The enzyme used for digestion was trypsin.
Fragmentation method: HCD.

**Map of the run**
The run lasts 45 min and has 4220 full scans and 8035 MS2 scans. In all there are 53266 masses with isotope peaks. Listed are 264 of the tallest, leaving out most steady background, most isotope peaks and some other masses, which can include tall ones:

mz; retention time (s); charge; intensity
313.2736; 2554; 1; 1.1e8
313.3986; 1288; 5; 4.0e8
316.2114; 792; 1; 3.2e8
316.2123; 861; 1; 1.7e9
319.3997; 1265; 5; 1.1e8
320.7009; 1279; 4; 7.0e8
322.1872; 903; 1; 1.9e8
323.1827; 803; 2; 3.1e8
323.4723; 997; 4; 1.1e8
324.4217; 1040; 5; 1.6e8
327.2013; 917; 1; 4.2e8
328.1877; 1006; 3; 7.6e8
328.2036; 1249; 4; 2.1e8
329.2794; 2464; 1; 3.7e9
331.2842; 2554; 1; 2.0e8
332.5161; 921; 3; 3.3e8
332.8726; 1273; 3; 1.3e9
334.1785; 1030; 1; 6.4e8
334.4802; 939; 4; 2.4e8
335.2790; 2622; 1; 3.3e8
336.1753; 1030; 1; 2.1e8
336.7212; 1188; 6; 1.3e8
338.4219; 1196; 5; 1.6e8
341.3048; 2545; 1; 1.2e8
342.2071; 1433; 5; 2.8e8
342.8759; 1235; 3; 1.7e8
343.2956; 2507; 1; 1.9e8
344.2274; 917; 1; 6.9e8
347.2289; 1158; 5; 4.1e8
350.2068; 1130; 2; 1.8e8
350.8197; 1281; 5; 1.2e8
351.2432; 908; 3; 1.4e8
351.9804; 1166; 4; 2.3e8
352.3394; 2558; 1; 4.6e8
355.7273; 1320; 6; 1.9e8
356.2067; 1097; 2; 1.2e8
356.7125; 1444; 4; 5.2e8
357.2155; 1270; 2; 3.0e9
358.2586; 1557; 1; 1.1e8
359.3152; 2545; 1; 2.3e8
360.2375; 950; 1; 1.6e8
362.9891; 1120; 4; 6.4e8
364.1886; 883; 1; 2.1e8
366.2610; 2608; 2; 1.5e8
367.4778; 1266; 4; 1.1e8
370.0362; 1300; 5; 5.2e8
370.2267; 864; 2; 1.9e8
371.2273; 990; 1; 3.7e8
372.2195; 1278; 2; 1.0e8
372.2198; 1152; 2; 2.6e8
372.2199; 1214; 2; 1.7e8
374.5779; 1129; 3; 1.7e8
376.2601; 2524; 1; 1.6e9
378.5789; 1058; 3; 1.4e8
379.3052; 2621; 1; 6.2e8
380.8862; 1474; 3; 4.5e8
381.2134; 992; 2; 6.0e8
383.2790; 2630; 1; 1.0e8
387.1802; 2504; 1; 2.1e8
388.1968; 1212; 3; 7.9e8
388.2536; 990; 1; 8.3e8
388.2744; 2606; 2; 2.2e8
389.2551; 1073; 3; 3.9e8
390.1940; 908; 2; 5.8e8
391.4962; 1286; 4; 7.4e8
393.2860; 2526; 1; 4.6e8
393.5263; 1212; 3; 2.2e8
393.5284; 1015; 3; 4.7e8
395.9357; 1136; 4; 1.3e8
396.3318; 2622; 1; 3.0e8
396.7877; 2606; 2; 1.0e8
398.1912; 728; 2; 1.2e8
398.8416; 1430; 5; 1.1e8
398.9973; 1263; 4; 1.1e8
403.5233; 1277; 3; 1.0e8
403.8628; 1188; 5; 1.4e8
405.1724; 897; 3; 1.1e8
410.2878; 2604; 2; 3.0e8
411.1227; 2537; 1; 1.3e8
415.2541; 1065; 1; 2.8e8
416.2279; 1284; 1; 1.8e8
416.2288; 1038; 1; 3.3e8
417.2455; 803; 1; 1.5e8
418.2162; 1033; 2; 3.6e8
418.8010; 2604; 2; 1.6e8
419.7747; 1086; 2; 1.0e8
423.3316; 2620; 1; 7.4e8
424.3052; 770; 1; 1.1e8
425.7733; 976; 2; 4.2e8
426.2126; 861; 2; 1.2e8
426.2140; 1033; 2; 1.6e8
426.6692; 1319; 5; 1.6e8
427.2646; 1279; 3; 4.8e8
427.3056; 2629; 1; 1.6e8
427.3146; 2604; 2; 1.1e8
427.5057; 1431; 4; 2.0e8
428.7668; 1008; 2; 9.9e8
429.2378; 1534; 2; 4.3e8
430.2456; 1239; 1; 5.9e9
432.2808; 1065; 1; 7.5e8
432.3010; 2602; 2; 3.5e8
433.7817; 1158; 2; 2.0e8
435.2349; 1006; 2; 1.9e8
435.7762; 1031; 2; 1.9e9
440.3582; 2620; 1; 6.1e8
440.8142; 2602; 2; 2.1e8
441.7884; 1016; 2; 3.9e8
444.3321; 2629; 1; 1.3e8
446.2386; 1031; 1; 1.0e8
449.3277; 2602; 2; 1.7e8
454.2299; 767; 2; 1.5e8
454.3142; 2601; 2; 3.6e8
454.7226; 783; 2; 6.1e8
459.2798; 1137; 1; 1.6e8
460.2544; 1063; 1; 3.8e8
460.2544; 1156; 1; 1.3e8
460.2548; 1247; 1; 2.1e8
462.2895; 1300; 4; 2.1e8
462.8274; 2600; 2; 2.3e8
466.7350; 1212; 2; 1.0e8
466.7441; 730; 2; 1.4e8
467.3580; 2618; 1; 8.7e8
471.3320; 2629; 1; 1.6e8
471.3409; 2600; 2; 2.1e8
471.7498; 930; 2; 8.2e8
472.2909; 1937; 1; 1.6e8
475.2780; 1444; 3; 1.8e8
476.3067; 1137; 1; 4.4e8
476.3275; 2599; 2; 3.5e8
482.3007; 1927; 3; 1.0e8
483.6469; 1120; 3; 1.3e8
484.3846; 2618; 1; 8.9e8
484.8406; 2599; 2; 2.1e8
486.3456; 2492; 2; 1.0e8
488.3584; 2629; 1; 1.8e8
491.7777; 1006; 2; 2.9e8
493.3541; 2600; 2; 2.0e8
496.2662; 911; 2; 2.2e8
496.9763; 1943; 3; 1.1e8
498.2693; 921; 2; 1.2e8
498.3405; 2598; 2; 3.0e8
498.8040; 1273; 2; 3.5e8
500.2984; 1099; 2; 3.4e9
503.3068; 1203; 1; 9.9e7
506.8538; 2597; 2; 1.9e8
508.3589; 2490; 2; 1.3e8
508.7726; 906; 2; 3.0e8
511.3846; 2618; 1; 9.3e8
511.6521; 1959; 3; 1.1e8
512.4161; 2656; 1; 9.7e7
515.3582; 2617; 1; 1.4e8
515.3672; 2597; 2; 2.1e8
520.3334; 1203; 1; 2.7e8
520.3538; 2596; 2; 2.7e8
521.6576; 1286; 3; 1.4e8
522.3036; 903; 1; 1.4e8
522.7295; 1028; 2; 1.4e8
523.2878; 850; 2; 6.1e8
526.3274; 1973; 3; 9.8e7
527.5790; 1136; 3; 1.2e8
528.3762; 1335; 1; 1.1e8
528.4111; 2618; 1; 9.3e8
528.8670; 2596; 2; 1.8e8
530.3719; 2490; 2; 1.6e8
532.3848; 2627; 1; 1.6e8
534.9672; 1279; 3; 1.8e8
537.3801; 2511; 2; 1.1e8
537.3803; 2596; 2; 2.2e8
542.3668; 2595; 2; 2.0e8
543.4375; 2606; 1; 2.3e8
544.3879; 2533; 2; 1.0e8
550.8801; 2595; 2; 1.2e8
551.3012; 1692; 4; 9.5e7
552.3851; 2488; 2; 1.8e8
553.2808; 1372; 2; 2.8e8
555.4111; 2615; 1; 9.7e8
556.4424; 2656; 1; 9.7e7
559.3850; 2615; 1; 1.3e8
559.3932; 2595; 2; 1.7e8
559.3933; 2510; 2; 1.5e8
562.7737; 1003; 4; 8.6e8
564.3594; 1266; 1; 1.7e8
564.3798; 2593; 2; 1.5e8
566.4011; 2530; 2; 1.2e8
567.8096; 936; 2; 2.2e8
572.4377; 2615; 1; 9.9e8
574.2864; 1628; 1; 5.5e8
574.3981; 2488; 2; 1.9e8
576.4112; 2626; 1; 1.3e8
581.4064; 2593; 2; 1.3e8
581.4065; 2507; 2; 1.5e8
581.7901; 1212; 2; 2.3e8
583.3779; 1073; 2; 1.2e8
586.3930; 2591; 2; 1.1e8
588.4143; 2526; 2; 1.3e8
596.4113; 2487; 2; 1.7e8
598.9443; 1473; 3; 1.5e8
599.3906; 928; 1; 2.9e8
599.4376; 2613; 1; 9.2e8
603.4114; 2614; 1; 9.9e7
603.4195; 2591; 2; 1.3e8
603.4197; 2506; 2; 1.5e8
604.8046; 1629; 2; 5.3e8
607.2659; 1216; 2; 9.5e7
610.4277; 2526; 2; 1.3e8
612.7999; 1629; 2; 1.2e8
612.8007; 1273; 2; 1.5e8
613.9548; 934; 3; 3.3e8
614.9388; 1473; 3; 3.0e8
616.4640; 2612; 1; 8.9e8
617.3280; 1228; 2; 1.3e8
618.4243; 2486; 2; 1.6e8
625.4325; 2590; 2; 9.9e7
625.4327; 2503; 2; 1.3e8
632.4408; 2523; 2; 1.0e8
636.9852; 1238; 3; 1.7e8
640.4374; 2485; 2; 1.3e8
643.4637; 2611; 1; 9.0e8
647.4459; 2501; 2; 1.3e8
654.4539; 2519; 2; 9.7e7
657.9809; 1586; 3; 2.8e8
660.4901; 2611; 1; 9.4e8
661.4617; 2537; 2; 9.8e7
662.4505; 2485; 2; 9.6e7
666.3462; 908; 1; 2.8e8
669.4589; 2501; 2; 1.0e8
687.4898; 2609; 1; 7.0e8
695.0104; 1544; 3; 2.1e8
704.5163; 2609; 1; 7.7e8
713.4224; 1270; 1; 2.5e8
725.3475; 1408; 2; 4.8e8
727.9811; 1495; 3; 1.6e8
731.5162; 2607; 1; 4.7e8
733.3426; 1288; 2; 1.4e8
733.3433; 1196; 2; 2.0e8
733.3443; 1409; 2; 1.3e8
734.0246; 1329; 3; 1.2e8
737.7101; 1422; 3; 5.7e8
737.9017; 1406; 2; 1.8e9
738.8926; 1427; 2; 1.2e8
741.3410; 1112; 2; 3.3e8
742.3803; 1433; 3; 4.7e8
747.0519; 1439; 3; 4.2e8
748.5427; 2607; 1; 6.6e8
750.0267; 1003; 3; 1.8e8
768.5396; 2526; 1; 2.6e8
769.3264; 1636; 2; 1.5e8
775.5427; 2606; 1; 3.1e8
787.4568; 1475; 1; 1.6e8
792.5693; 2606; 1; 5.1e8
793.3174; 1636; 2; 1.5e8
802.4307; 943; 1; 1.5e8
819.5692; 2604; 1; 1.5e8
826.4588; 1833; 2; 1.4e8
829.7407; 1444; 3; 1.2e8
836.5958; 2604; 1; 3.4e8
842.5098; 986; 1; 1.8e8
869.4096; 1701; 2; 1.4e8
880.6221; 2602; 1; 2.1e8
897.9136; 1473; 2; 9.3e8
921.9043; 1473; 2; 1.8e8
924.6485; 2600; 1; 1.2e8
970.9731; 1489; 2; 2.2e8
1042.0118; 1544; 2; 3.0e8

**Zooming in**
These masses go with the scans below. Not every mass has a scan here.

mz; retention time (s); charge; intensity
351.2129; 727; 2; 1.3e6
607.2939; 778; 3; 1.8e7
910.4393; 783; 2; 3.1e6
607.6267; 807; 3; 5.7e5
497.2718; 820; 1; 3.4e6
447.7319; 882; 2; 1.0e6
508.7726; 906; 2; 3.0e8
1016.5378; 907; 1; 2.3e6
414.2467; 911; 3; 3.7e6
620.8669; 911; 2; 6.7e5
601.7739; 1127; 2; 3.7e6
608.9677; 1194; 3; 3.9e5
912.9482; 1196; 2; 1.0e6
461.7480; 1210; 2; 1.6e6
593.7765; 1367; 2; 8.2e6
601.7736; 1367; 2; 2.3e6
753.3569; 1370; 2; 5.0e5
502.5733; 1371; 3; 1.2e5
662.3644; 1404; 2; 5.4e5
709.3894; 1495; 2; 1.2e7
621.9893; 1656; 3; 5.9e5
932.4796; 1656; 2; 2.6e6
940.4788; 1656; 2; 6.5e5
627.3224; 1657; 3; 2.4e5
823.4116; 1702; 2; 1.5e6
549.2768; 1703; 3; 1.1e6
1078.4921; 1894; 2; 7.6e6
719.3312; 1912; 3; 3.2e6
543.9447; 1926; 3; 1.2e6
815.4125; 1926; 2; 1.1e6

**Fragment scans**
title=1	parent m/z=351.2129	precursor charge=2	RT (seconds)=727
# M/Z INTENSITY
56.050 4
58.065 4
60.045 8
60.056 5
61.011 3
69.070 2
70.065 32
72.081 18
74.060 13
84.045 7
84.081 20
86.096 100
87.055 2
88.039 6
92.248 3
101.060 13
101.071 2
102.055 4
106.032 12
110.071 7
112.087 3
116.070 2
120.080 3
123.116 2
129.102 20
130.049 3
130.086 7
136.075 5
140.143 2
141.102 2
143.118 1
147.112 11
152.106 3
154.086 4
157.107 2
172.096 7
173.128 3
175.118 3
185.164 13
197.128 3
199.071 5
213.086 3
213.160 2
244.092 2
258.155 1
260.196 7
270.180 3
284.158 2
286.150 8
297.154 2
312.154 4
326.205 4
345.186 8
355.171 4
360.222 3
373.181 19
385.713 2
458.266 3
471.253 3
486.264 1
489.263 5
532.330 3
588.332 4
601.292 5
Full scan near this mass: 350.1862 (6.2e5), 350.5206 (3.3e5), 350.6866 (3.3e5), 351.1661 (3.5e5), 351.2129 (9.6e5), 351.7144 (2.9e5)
Ions assigned: 147.112 (y1 +K), 489.263 (y5), 588.332 (y6 +V), 213.160 (b2 +LV), 129.102 (y1-18), 130.086 (y1-17), 471.253 (y5-18), 185.164 (a2), 244.092 (internal-DAG), 72.081 (imm V), 84.081 (imm K-17), 86.096 (imm L/I), 88.039 (imm D)
Best hit: LVDAGVK 30%; else LVEGGVK 30%; else something unlisted 40%

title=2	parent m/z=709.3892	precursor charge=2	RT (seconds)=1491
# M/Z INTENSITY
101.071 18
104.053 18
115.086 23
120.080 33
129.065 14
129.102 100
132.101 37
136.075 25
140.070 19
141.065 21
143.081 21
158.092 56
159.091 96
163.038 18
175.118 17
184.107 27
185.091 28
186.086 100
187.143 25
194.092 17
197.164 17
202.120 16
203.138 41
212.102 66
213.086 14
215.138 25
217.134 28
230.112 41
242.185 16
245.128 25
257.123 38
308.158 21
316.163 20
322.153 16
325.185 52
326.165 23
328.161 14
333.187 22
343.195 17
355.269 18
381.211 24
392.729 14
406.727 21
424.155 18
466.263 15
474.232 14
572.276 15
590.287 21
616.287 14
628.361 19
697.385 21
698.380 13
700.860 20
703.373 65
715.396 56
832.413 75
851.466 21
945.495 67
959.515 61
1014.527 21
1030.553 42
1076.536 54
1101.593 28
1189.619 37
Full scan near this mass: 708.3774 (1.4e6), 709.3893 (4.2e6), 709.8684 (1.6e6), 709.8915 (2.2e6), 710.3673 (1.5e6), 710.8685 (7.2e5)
Ions assigned: 132.101 (y1 +L), 203.138 (y2 +A), 703.373 (y7), 242.185 (b2 +KL), 355.269 (b3 +L), 628.361 (b6 +TGD), 715.396 (b7 +S), 406.727 (b8^2+ +P), 959.515 (b9 +F), 1030.553 (b10 +A), 1101.593 (b11 +A), 697.385 (b7-18), 257.123 (internal-AAN), 316.163 (internal-PFA), 328.161 (internal-AANA), 572.276 (internal-PFAANA), 120.080 (imm F)
Best hit: KLLTGDSPFAANAL 99%

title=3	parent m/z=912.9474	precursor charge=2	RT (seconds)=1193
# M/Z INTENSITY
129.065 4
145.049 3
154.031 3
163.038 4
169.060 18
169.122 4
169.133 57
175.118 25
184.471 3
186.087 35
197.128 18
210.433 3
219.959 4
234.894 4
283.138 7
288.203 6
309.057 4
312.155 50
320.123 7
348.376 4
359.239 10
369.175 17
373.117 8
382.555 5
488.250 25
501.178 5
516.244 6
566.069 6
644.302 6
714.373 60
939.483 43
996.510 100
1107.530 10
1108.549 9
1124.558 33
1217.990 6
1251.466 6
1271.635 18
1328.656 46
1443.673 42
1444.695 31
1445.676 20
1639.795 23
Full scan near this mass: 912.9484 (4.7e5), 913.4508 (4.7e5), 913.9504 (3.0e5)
Ions assigned: 175.118 (y1 +R), 288.203 (y2 +I), 359.239 (y3 +A), 714.373 (y6 +PEE), 939.483 (y8 +PQ), 996.510 (y9 +G), 1124.558 (y10 +Q), 1271.635 (y11 +F), 1328.656 (y12 +G), 1443.673 (y13 +D), 1639.795 (y15 +PV), 186.087 (b2 +GQ), 283.138 (b3 +P), 1107.530 (y10-17), 169.060 (b2-17), 169.133 (internal-PV-28), 197.128 (internal-PV), 312.155 (internal-PVD), 320.123 (internal-DGF), 369.175 (internal-PVDG), 516.244 (internal-PVDGF), 644.302 (internal-PVDGFQ)
Best hit: GQPVDGFQGPQPEEAIR 99%

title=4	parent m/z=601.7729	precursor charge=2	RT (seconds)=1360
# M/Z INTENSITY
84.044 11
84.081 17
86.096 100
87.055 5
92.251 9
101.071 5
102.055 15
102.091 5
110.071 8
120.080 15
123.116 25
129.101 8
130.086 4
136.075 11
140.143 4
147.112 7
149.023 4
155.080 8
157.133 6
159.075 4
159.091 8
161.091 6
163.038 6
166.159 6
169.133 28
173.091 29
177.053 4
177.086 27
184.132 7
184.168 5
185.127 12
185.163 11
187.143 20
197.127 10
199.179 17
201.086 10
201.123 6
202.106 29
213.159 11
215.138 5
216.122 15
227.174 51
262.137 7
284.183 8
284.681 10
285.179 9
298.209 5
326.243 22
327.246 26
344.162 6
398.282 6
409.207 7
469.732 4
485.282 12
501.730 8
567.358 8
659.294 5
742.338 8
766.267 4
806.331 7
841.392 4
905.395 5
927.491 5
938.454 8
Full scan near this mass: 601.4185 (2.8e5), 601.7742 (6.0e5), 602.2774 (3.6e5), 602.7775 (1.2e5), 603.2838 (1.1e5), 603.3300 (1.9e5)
Ions assigned: 147.112 (y1 +K), 262.137 (y2 +D), 409.207 (y3 +F), 659.294 (y5 +SY), 806.331 (y6 +M[Oxidation]), 905.395 (y7 +V), 501.730 (y8^2+ +P), 201.086 (b2 +AE), 129.101 (y1-18), 130.086 (y1-17), 742.338 (y6-64), 938.454 (y8-64), 469.732 (y8-64^2+), 173.091 (a2), 84.044 (imm E-18), 84.081 (imm K-17), 102.055 (imm E), 120.080 (imm F), 136.075 (imm Y)
Best hit: AEPVM[Oxidation]SYFDK 90%

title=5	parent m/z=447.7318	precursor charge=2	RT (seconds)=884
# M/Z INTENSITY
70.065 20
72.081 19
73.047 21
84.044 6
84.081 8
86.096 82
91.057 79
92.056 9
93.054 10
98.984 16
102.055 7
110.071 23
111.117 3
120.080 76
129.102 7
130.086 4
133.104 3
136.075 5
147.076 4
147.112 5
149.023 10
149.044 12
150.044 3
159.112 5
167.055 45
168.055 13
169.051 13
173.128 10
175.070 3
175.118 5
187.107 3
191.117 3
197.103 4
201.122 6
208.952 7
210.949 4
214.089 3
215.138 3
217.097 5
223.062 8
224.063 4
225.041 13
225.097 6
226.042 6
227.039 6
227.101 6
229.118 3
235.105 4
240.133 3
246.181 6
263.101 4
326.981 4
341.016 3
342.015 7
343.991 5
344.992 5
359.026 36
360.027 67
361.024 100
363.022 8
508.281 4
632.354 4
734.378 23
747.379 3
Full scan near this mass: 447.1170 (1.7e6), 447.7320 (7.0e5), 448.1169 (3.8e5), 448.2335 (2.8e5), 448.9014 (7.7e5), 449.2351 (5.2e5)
Ions assigned: 147.112 (y1 +K), 246.181 (y2 +V), 632.354 (y6), 747.379 (y7 +D), 263.101 (b2 +FD), 129.102 (y1-18), 130.086 (y1-17), 235.105 (a2), 72.081 (imm V), 84.044 (imm E-18), 84.081 (imm K-17), 102.055 (imm E), 120.080 (imm F)
Best hit: FDGTVEVK 45%; else something unlisted 55%

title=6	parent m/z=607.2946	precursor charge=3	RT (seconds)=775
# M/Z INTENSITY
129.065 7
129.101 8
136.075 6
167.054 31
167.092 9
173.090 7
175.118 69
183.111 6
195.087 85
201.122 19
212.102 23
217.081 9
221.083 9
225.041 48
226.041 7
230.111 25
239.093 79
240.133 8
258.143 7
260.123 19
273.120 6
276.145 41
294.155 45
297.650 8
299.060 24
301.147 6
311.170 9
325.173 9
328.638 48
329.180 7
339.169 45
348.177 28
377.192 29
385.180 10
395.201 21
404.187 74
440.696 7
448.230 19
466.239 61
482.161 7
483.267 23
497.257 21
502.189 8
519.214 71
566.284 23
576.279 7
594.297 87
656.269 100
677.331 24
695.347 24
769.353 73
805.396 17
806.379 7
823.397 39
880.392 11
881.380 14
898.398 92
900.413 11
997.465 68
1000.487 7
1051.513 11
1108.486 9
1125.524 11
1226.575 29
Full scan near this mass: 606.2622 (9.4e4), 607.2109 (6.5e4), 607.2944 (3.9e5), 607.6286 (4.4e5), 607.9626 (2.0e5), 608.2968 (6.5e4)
Ions assigned: 175.118 (y1 +R), 404.187 (y3 +ND), 519.214 (y4 +D), 656.269 (y5 +H), 328.638 (y5^2+), 769.353 (y6 +L), 385.180 (y6^2+), 898.398 (y7 +E), 997.465 (y8 +V), 1125.524 (y9 +Q), 1226.575 (y10 +T), 195.087 (b2 +HG), 294.155 (b3 +V), 395.201 (b4 +T), 466.239 (b5 +A), 594.297 (b6 +Q), 297.650 (b6^2+), 695.347 (b7 +T), 348.177 (b7^2+), 823.397 (b8 +Q), 1051.513 (b10 +VE), 273.120 (y2-17), 502.189 (y4-17), 880.392 (y7-18), 881.380 (y7-17), 440.696 (y7-18^2+), 1108.486 (y9-17), 276.145 (b3-18), 377.192 (b4-18), 448.230 (b5-18), 576.279 (b6-18), 677.331 (b7-18), 339.169 (b7-18^2+), 805.396 (b8-18), 806.379 (b8-17), 167.092 (a2), 173.090 (internal-TA), 183.111 (internal-VT-18), 201.122 (internal-VT), 212.102 (internal-QT-18), 230.111 (internal-QT), 240.133 (internal-GVT-18), 258.143 (internal-GVT), 301.147 (internal-TAQ), 311.170 (internal-TQV-18), 329.180 (internal-TQV), 482.161 (internal-HDND)
Best hit: HGVTAQTQVELHDNDR 99%

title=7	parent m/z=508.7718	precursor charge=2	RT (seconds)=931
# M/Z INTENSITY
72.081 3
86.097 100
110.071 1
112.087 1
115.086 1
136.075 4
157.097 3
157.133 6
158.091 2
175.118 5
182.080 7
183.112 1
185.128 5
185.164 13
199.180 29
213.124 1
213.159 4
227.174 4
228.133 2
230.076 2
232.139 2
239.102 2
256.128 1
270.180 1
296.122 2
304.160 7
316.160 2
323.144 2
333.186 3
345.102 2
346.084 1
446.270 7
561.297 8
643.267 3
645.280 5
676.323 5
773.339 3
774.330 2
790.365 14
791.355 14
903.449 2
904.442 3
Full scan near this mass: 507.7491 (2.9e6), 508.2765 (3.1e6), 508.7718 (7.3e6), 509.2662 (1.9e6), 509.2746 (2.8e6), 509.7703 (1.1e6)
Ions assigned: 175.118 (y1 +R), 232.139 (y2 +G), 333.186 (y3 +T), 446.270 (y4 +I), 561.297 (y5 +D), 676.323 (y6 +D), 790.365 (y7 +N), 903.449 (y8 +I), 227.174 (b2 +II), 158.091 (y1-17), 316.160 (y3-17), 773.339 (y7-17), 199.180 (a2), 228.133 (internal-IN), 230.076 (internal-ND), 345.102 (internal-NDD), 86.097 (imm L/I), 112.087 (imm R-17)
Best hit: IINDDITGR 99%

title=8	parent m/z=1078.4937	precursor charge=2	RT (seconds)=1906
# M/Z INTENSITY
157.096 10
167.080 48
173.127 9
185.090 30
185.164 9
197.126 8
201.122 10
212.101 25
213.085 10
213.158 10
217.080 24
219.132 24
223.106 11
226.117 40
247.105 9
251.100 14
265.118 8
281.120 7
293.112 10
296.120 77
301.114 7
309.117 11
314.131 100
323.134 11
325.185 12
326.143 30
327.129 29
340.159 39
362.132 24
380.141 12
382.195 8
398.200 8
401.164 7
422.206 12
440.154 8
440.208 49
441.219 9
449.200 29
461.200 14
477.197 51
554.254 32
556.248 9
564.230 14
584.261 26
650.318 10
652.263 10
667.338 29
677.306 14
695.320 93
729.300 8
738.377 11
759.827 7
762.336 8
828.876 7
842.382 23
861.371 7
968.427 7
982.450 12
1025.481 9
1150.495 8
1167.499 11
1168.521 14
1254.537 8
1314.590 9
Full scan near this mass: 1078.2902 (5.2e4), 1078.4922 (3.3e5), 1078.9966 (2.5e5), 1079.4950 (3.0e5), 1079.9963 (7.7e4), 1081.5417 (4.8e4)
Ions assigned: 219.132 (y2 +SL), 382.195 (y3 +Y), 695.320 (y6 +PSE), 842.382 (y7 +F), 212.101 (b2 +NP), 340.159 (b3 +Q), 554.254 (b5 +VD), 667.338 (b6 +I), 738.377 (b7 +A), 982.450 (b9 +ED), 1314.590 (b12 +NAF), 201.122 (y2-18), 677.306 (y6-18), 323.134 (b3-17), 422.206 (b4-17), 650.318 (b6-17), 1150.495 (b11-17), 296.120 (internal-PSE-18), 301.114 (internal-DNA), 314.131 (internal-PSE), 325.185 (internal-PQV), 362.132 (internal-SEY-18), 380.141 (internal-SEY), 440.208 (internal-PQVD), 461.200 (internal-FPSE), 477.197 (internal-PSEY), 564.230 (internal-PSEYS)
Best hit: NPQVDIAEDNAFFPSEYSL 99%

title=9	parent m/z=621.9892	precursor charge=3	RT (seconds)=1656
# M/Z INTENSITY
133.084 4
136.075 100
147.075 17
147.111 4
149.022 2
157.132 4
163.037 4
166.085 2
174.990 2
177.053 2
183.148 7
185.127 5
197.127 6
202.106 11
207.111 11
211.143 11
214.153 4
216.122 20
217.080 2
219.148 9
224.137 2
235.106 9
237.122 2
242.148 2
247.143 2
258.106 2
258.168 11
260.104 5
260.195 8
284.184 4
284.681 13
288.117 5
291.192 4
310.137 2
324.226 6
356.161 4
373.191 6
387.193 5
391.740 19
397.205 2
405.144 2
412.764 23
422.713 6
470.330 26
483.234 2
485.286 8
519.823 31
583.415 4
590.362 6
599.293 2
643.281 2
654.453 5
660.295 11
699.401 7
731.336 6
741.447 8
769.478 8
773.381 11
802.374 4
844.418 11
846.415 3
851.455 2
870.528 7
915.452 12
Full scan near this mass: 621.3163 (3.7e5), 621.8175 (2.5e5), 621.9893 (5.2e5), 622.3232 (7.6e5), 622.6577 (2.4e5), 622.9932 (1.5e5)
Ions assigned: 147.111 (y1 +K), 260.195 (y2 +L), 470.330 (y4 +PL), 583.415 (y5 +L), 654.453 (y6 +A), 769.478 (y7 +D), 870.528 (y8 +T), 242.148 (b2 +QL), 373.191 (b3 +M), 224.137 (b2-18), 356.161 (b3-17), 483.234 (b4-18), 214.153 (a2), 288.117 (internal-TDA), 324.226 (internal-LPL), 397.205 (internal-DALP), 136.075 (imm Y)
Best hit: QLMQESNYTDALPLLK 99%

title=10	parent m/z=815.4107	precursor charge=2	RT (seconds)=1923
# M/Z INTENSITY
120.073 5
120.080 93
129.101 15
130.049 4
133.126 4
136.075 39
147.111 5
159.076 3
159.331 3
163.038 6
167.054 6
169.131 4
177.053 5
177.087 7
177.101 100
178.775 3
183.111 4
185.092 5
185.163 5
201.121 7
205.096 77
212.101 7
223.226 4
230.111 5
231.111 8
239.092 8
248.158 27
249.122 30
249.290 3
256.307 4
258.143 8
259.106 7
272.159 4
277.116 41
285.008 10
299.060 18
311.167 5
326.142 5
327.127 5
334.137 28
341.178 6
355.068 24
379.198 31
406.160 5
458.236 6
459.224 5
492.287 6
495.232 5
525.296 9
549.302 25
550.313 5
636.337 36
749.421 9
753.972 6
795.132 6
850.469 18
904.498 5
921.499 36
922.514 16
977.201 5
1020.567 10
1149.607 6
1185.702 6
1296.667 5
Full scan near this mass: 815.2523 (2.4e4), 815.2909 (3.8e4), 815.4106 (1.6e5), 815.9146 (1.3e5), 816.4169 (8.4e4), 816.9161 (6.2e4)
Ions assigned: 147.111 (y1 +K), 248.158 (y2 +T), 379.198 (y3 +M), 549.302 (y5 +GL), 636.337 (y6 +S), 749.421 (y7 +I), 850.469 (y8 +T), 921.499 (y9 +A), 1020.567 (y10 +V), 1149.607 (y11 +E), 1296.667 (y12 +F), 205.096 (b2 +GF), 334.137 (b3 +E), 129.101 (y1-18), 177.101 (a2), 183.111 (internal-IS-18), 201.121 (internal-IS), 249.122 (internal-FE-28), 258.143 (internal-ISG), 259.106 (internal-FE-18), 272.159 (internal-VAT), 277.116 (internal-FE), 406.160 (internal-EFE), 120.080 (imm F)
Best hit: GFEFEVATISGLMTK 99%

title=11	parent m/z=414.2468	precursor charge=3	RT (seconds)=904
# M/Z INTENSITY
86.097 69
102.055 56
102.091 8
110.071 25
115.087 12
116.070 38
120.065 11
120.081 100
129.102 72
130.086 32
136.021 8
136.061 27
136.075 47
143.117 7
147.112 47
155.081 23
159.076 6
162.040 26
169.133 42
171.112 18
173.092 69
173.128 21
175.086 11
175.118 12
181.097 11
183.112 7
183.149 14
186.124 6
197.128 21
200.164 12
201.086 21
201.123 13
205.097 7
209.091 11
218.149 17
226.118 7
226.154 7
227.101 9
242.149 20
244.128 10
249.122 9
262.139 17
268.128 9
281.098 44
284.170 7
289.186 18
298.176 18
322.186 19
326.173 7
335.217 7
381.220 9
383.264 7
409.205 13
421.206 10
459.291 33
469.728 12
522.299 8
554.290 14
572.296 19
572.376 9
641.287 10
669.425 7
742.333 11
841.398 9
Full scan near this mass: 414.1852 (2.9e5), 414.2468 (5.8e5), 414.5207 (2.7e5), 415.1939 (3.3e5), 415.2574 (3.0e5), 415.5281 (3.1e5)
Ions assigned: 147.112 (y1 +K), 218.149 (y2 +A), 289.186 (y3 +A), 459.291 (y5 +GL), 572.376 (y6 +L), 669.425 (y7 +P), 335.217 (y7^2+), 159.076 (b2 +TG), 572.296 (b6), 129.102 (y1-18), 130.086 (y1-17), 201.123 (y2-17), 554.290 (b6-18), 326.173 (b7-18^2+), 242.149 (internal-GLA), 298.176 (internal-SPL), 86.097 (imm L/I)
Best hit: TGKPTSPLGLAAK 99%

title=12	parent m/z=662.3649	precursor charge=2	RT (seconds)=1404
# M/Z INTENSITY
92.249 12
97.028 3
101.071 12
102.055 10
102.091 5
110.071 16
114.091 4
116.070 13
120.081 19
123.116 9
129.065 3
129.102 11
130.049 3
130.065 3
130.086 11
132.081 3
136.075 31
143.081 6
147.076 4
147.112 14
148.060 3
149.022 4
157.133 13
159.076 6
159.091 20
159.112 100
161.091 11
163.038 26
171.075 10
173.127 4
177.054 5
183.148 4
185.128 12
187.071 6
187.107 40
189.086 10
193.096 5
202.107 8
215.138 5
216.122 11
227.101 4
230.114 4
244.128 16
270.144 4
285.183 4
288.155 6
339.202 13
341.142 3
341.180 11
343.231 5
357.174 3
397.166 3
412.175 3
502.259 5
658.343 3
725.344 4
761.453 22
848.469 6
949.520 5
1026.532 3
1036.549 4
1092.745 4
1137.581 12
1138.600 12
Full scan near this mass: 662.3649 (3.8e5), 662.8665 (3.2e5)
Ions assigned: 147.112 (y1 +K), 761.453 (y6), 949.520 (y8 +TS), 1036.549 (y9 +S), 187.107 (b2 +SV), 288.155 (b3 +T), 129.102 (y1-18), 130.086 (y1-17), 270.144 (b3-18), 357.174 (b4-18), 159.112 (a2), 339.202 (internal-PLQ), 101.071 (imm Q), 136.075 (imm Y)
Best hit: SVTSTSPLQYLK 90%

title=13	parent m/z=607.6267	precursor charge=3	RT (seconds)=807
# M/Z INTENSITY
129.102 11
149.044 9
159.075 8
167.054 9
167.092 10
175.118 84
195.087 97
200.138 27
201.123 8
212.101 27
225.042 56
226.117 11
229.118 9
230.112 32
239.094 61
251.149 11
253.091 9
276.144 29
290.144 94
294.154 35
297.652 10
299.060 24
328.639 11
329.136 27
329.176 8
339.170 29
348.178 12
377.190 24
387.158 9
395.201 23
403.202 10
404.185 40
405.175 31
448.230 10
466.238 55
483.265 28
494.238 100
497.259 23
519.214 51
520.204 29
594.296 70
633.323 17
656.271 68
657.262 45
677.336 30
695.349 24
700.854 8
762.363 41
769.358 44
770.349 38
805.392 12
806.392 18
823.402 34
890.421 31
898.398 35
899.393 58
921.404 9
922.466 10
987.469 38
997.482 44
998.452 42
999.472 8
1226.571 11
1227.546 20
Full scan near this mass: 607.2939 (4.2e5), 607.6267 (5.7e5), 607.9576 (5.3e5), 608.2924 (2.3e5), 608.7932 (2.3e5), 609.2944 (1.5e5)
Ions assigned: 175.118 (y1 +R), 290.144 (y2 +D), 404.185 (y3 +N), 519.214 (y4 +D), 656.271 (y5 +H), 328.639 (y5^2+), 769.358 (y6 +L), 898.398 (y7 +E), 1226.571 (y10 +TQV), 195.087 (b2 +HG), 294.154 (b3 +V), 395.201 (b4 +T), 466.238 (b5 +A), 594.296 (b6 +Q), 297.652 (b6^2+), 695.349 (b7 +T), 348.178 (b7^2+), 823.402 (b8 +Q), 922.466 (b9 +V), 387.158 (y3-17), 276.144 (b3-18), 377.190 (b4-18), 448.230 (b5-18), 677.336 (b7-18), 339.170 (b7-18^2+), 805.392 (b8-18), 403.202 (b8-18^2+), 167.092 (a2), 201.123 (internal-VT), 212.101 (internal-QT-18), 229.118 (internal-VE), 230.112 (internal-QT), 251.149 (internal-LH), 253.091 (internal-HD), 806.392 (b8-18 isotope), 899.393 (y7 isotope)
Best hit: HGVTAQTQVELHDNDR as its M+1 isotope 95%; else HGVTAQTQVELHDN[Deamidated]DR 5%

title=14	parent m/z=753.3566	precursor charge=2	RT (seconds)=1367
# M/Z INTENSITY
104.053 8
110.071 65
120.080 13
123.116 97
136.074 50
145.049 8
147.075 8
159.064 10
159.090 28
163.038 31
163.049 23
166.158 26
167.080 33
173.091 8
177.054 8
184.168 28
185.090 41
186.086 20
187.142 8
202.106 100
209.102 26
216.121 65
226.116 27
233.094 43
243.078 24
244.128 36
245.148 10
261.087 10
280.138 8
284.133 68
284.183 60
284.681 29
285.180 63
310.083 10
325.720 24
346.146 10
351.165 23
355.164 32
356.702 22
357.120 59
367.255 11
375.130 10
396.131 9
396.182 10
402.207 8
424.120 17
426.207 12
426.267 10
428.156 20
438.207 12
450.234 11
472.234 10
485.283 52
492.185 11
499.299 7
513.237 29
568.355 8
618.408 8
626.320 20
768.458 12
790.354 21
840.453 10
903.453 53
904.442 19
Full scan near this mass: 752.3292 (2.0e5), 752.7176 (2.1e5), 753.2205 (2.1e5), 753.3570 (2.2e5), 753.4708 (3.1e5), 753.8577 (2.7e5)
Ions assigned: 147.075 (y2 +AG), 284.133 (y3 +H), 426.207 (y5 +AA), 513.237 (y6 +S), 626.320 (y7 +I), 840.453 (y9 +TL), 261.087 (b2 +EM), 375.130 (b3 +N), 243.078 (b2-18), 357.120 (b3-18), 428.156 (b4-18), 233.094 (a2), 280.138 (internal-AAH), 104.053 (imm M), 110.071 (imm H), 136.074 (imm Y)
Best hit: EMNAGYTLISAAHAG 99%

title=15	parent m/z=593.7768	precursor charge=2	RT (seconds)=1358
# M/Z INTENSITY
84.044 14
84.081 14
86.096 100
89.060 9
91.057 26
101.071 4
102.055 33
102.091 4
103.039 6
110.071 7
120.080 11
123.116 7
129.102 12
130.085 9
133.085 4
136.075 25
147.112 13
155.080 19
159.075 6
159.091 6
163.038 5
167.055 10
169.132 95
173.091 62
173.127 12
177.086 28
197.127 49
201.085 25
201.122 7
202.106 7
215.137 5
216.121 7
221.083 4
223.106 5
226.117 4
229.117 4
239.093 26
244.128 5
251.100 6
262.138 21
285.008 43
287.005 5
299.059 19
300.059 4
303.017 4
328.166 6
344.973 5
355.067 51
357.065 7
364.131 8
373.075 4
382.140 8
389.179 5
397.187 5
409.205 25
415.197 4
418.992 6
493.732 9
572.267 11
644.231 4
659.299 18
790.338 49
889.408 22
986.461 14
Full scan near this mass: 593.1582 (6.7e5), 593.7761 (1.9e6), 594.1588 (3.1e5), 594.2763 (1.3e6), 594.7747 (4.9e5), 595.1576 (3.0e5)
Relative to scan 4, the neutral mass is about 15.99 Da lighter. Recurring here: scan 4's b2, y1, y2, y3 and y5. Moved by the same mass, divided by the ion's charge: that scan's y6 to 790.338, y7 to 889.408, y8^2+ to 493.732.
Ions assigned: 147.112 (y1 +K), 262.138 (y2 +D), 409.205 (y3 +F), 572.267 (y4 +Y), 659.299 (y5 +S), 790.338 (y6 +M), 889.408 (y7 +V), 986.461 (y8 +P), 493.732 (y8^2+), 201.085 (b2 +AE), 129.102 (y1-18), 130.085 (y1-17), 244.128 (y2-18), 173.091 (a2), 328.166 (internal-PVM), 364.131 (internal-MSY-18), 382.140 (internal-MSY), 415.197 (internal-PVMS), 84.044 (imm E-18), 84.081 (imm K-17), 102.055 (imm E), 120.080 (imm F), 136.075 (imm Y)
Best hit: AEPVMSYFDK 99%

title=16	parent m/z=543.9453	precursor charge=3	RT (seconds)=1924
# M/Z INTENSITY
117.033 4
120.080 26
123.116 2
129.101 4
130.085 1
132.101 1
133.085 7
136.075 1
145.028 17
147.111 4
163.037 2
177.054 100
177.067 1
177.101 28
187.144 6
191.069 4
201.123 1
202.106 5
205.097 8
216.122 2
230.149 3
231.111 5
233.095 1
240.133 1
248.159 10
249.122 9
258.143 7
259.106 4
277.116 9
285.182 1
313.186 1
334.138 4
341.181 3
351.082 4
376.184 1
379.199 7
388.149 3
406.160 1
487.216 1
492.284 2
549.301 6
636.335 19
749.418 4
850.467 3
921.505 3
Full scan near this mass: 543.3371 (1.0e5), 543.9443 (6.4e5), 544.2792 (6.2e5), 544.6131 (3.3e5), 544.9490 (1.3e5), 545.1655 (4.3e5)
Same neutral mass as scan 10, in a different charge state and at about the same time. Recurring here: that scan's y1, y2, y3, y5, y6, y7, y8 and y9.
Ions assigned: 147.111 (y1 +K), 248.159 (y2 +T), 379.199 (y3 +M), 492.284 (y4 +L), 549.301 (y5 +G), 636.335 (y6 +S), 749.418 (y7 +I), 850.467 (y8 +T), 921.505 (y9 +A), 205.097 (b2 +GF), 334.138 (b3 +E), 129.101 (y1-18), 130.085 (y1-17), 230.149 (y2-18), 177.101 (a2), 240.133 (internal-ISG-18), 258.143 (internal-ISG), 376.184 (internal-FEV), 388.149 (internal-EFE-18), 406.160 (internal-EFE), 120.080 (imm F)
Best hit: GFEFEVATISGLMTK 99%

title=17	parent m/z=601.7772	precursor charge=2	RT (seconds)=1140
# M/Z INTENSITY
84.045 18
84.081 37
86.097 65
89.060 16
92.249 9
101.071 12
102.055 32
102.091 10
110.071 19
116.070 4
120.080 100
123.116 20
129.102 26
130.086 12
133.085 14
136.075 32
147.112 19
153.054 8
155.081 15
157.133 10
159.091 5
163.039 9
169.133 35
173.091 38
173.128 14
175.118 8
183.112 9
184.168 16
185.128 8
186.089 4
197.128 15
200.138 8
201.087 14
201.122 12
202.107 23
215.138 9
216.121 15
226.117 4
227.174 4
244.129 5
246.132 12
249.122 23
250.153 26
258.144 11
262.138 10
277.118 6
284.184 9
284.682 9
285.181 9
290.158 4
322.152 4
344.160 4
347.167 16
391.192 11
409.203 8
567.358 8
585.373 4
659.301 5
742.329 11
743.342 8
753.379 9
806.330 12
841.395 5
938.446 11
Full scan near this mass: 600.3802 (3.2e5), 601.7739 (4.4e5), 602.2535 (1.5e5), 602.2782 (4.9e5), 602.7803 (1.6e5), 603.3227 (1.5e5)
The same precursor as scan 4, but 4 min earlier. Shared peaks include that scan's b2, y1, y2, y3, y5 and y6.
Ions assigned: 147.112 (y1 +K), 262.138 (y2 +D), 409.203 (y3 +F), 659.301 (y5 +SY), 806.330 (y6 +M[Oxidation]), 201.087 (b2 +AE), 129.102 (y1-18), 130.086 (y1-17), 244.129 (y2-18), 391.192 (y3-18), 173.091 (a2), 344.160 (internal-PVM[Oxidation]), 84.045 (imm E-18), 84.081 (imm K-17), 102.055 (imm E), 120.080 (imm F), 136.075 (imm Y)
Best hit: AEPVM[Oxidation]SYFDK 80%; else something unlisted 20%

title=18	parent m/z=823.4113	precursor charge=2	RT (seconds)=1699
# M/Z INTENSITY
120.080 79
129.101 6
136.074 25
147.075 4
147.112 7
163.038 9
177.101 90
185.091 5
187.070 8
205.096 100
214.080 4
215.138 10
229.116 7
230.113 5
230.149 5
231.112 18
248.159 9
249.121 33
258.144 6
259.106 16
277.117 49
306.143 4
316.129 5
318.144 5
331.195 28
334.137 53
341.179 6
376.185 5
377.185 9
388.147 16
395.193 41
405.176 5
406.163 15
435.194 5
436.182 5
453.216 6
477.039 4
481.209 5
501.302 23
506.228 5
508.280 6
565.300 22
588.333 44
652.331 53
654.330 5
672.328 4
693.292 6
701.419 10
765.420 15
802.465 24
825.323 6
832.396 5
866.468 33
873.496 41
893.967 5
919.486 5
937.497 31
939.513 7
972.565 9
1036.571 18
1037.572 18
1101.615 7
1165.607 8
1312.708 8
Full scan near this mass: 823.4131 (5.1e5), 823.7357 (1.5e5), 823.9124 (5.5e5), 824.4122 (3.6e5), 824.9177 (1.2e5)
Relative to scan 16, the neutral mass is about 15.99 Da heavier. The peaks in common include that scan's b2, b3, y1 and y2. Moved by the same mass: scan 16's y3 to 395.193, y4 to 508.280, y5 to 565.300, y6 to 652.331, y7 to 765.420.
Ions assigned: 147.112 (y1 +K), 248.159 (y2 +T), 395.193 (y3 +M[Oxidation]), 508.280 (y4 +L), 565.300 (y5 +G), 652.331 (y6 +S), 765.420 (y7 +I), 866.468 (y8 +T), 937.497 (y9 +A), 1036.571 (y10 +V), 1165.607 (y11 +E), 205.096 (b2 +GF), 334.137 (b3 +E), 481.209 (b4 +F), 129.101 (y1-18), 230.149 (y2-18), 331.195 (y3-64), 377.185 (y3-18), 501.302 (y5-64), 588.333 (y6-64), 701.419 (y7-64), 802.465 (y8-64), 873.496 (y9-64), 919.486 (y9-18), 972.565 (y10-64), 1101.615 (y11-64), 316.129 (b3-18), 177.101 (a2), 306.143 (a3), 215.138 (internal-TI), 229.116 (internal-EV), 249.121 (internal-FE-28), 258.144 (internal-ISG), 259.106 (internal-FE-18), 277.117 (internal-FE), 318.144 (internal-GLM[Oxidation]), 376.185 (internal-FEV), 405.176 (internal-SGLM[Oxidation]), 120.080 (imm F), 1037.572 (y10 isotope)
Best hit: GFEFEVATISGLM[Oxidation]TK 99%

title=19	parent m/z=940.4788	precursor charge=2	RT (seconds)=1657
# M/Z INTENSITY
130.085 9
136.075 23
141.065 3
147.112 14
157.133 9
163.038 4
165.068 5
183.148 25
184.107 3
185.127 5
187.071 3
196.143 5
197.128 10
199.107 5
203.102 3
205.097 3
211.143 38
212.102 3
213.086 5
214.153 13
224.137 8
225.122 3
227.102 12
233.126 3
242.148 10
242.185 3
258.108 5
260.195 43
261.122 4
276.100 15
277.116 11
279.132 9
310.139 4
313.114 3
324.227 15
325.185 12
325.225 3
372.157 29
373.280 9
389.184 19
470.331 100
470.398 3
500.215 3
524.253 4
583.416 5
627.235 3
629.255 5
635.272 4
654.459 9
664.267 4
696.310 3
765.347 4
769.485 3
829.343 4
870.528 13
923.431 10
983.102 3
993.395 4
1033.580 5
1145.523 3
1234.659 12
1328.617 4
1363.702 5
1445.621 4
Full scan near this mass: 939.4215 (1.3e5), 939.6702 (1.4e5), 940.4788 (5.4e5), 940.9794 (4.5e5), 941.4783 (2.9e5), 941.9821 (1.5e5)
Relative to scan 9, this peptide measures about 16.00 Da heavier. The peaks in common include that scan's b2, y1, y2, y4, y5, y6, y7 and y8. Shifted by that mass: that scan's b3 to 389.184.
Ions assigned: 147.112 (y1 +K), 260.195 (y2 +L), 373.280 (y3 +L), 470.331 (y4 +P), 583.416 (y5 +L), 654.459 (y6 +A), 769.485 (y7 +D), 870.528 (y8 +T), 1033.580 (y9 +Y), 1234.659 (y11 +SN), 1363.702 (y12 +E), 242.148 (b2 +QL), 389.184 (b3 +M[Oxidation]), 130.085 (y1-17), 242.185 (y2-18), 224.137 (b2-18), 225.122 (b2-17), 325.185 (b3-64), 372.157 (b3-17), 500.215 (b4-17), 629.255 (b5-17), 829.343 (b7-18), 993.395 (b8-17), 214.153 (a2), 157.133 (internal-AL-28), 183.148 (internal-LP-28), 185.127 (internal-AL), 187.071 (internal-DA), 211.143 (internal-LP), 258.108 (internal-QE), 276.100 (internal-M[Oxidation]Q), 324.227 (internal-LPL), 136.075 (imm Y)
Best hit: QLM[Oxidation]QESNYTDALPLLK 99%

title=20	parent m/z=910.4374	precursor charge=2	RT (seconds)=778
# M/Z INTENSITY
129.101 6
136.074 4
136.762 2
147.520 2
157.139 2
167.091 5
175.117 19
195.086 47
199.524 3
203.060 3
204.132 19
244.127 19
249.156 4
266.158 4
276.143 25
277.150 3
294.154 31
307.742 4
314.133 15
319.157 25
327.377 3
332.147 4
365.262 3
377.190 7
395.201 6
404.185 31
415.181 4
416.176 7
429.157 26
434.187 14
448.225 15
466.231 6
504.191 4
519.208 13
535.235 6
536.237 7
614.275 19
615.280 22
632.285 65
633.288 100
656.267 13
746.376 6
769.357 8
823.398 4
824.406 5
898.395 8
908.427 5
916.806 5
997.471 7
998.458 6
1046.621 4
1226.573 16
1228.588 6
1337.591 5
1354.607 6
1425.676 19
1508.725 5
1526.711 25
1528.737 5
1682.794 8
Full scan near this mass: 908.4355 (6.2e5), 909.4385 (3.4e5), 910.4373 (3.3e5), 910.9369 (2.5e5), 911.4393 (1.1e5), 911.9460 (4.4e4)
Same neutral mass as scan 6, at another charge and at about the same time. The peaks in common include scan 6's y1, y3, y4, y5, y6, y7, y8 and y10.
Ions assigned: 175.117 (y1 +R), 404.185 (y3 +ND), 519.208 (y4 +D), 656.267 (y5 +H), 769.357 (y6 +L), 898.395 (y7 +E), 997.471 (y8 +V), 1226.573 (y10 +TQ), 1425.676 (y12 +AQ), 1526.711 (y13 +T), 1682.794 (y15 +GV), 195.086 (b2 +HG), 294.154 (b3 +V), 395.201 (b4 +T), 466.231 (b5 +A), 823.398 (b8 +QTQ), 1337.591 (y11-17), 276.143 (b3-18), 377.190 (b4-18), 448.225 (b5-18), 167.091 (a2), 266.158 (a3)
Best hit: HGVTAQTQVELHDNDR 99%

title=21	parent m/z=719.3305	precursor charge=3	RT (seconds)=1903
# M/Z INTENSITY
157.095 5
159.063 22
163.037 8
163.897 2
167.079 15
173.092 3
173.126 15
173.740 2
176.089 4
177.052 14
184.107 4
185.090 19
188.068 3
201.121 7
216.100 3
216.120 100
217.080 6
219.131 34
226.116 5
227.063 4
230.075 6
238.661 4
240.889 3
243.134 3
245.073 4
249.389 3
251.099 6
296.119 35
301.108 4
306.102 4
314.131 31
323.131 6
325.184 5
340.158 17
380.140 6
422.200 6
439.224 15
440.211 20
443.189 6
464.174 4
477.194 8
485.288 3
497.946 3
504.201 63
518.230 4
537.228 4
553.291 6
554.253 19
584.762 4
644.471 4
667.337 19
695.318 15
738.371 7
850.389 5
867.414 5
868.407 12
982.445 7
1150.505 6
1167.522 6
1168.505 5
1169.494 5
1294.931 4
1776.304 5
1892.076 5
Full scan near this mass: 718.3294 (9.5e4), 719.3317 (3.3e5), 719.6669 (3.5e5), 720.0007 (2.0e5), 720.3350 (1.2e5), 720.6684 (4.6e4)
The same neutral mass as scan 8, at another charge and at about the same time. The peaks in common include that scan's b3, b5, b6, b7, b9, y2 and y6.
Ions assigned: 219.131 (y2 +SL), 695.318 (y6), 340.158 (b3 +NPQ), 439.224 (b4 +V), 554.253 (b5 +D), 667.337 (b6 +I), 738.371 (b7 +A), 867.414 (b8 +E), 982.445 (b9 +D), 1167.522 (b11 +NA), 201.121 (y2-18), 323.131 (b3-17), 422.200 (b4-17), 537.228 (b5-17), 850.389 (b8-17), 1150.505 (b11-17), 184.107 (a2), 296.119 (internal-PSE-18), 314.131 (internal-PSE), 325.184 (internal-PQV), 380.140 (internal-SEY), 440.211 (internal-PQVD), 477.194 (internal-PSEY), 553.291 (internal-PQVDI)
Best hit: NPQVDIAEDNAFFPSEYSL 99%

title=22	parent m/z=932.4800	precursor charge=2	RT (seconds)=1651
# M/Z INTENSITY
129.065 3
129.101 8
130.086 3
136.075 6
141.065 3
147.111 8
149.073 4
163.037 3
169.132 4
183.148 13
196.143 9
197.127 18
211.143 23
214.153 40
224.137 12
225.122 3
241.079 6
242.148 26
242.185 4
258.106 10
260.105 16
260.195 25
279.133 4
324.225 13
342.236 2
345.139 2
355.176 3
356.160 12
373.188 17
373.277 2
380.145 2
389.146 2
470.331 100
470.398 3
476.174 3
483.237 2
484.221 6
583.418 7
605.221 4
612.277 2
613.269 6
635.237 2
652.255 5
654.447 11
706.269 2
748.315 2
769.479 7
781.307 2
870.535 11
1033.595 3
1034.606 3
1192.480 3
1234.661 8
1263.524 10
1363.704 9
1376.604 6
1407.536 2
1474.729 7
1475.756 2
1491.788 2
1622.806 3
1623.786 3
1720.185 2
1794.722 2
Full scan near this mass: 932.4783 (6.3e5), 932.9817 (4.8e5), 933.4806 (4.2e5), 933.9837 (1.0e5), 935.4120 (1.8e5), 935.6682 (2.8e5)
Same neutral mass as scan 9, at another charge and at about the same time. The peaks in common include that scan's b3, y1, y2, y4, y5, y6, y7 and y8.
Ions assigned: 147.111 (y1 +K), 260.195 (y2 +L), 373.277 (y3 +L), 470.331 (y4 +P), 583.418 (y5 +L), 654.447 (y6 +A), 769.479 (y7 +D), 870.535 (y8 +T), 1033.595 (y9 +Y), 1234.661 (y11 +SN), 1363.704 (y12 +E), 1491.788 (y13 +Q), 1622.806 (y14 +M), 242.148 (b2 +QL), 373.188 (b3 +M), 129.101 (y1-18), 130.086 (y1-17), 242.185 (y2-18), 1474.729 (y13-17), 224.137 (b2-18), 225.122 (b2-17), 355.176 (b3-18), 356.160 (b3-17), 483.237 (b4-18), 484.221 (b4-17), 612.277 (b5-18), 613.269 (b5-17), 1192.480 (b10-18), 1263.524 (b11-18), 1376.604 (b12-18), 214.153 (a2), 183.148 (internal-LP-28), 211.143 (internal-LP), 258.106 (internal-QE), 260.105 (internal-MQ), 324.225 (internal-LPL), 345.139 (internal-QES), 380.145 (internal-YTD), 389.146 (internal-MQE), 136.075 (imm Y), 1034.606 (y9 isotope)
Best hit: QLMQESNYTDALPLLK 99%

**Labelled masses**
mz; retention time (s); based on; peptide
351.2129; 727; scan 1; LVDAGVK (only a guess)
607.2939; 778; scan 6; HGVTAQTQVELHDNDR
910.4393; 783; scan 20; HGVTAQTQVELHDNDR
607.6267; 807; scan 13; HGVTAQTQVELHDNDR as its M+1 isotope
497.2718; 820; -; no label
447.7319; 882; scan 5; FDGTVEVK (only a guess)
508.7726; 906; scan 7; IINDDITGR
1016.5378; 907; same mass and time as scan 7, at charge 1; IINDDITGR
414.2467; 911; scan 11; TGKPTSPLGLAAK
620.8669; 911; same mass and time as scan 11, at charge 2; TGKPTSPLGLAAK
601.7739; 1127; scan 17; AEPVM[Oxidation]SYFDK (uncertain)
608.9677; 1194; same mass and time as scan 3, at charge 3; GQPVDGFQGPQPEEAIR
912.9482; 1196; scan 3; GQPVDGFQGPQPEEAIR
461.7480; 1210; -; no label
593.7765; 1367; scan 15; AEPVMSYFDK
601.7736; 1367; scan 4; AEPVM[Oxidation]SYFDK
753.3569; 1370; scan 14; EMNAGYTLISAAHAG
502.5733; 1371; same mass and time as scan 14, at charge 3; EMNAGYTLISAAHAG
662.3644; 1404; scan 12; SVTSTSPLQYLK
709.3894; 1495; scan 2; KLLTGDSPFAANAL
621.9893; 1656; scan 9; QLMQESNYTDALPLLK
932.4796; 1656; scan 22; QLMQESNYTDALPLLK
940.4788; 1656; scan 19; QLM[Oxidation]QESNYTDALPLLK
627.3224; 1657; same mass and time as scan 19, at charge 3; QLM[Oxidation]QESNYTDALPLLK
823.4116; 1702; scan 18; GFEFEVATISGLM[Oxidation]TK
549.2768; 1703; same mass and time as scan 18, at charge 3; GFEFEVATISGLM[Oxidation]TK
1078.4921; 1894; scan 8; NPQVDIAEDNAFFPSEYSL
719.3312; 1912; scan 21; NPQVDIAEDNAFFPSEYSL
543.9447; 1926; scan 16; GFEFEVATISGLMTK
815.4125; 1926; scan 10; GFEFEVATISGLMTK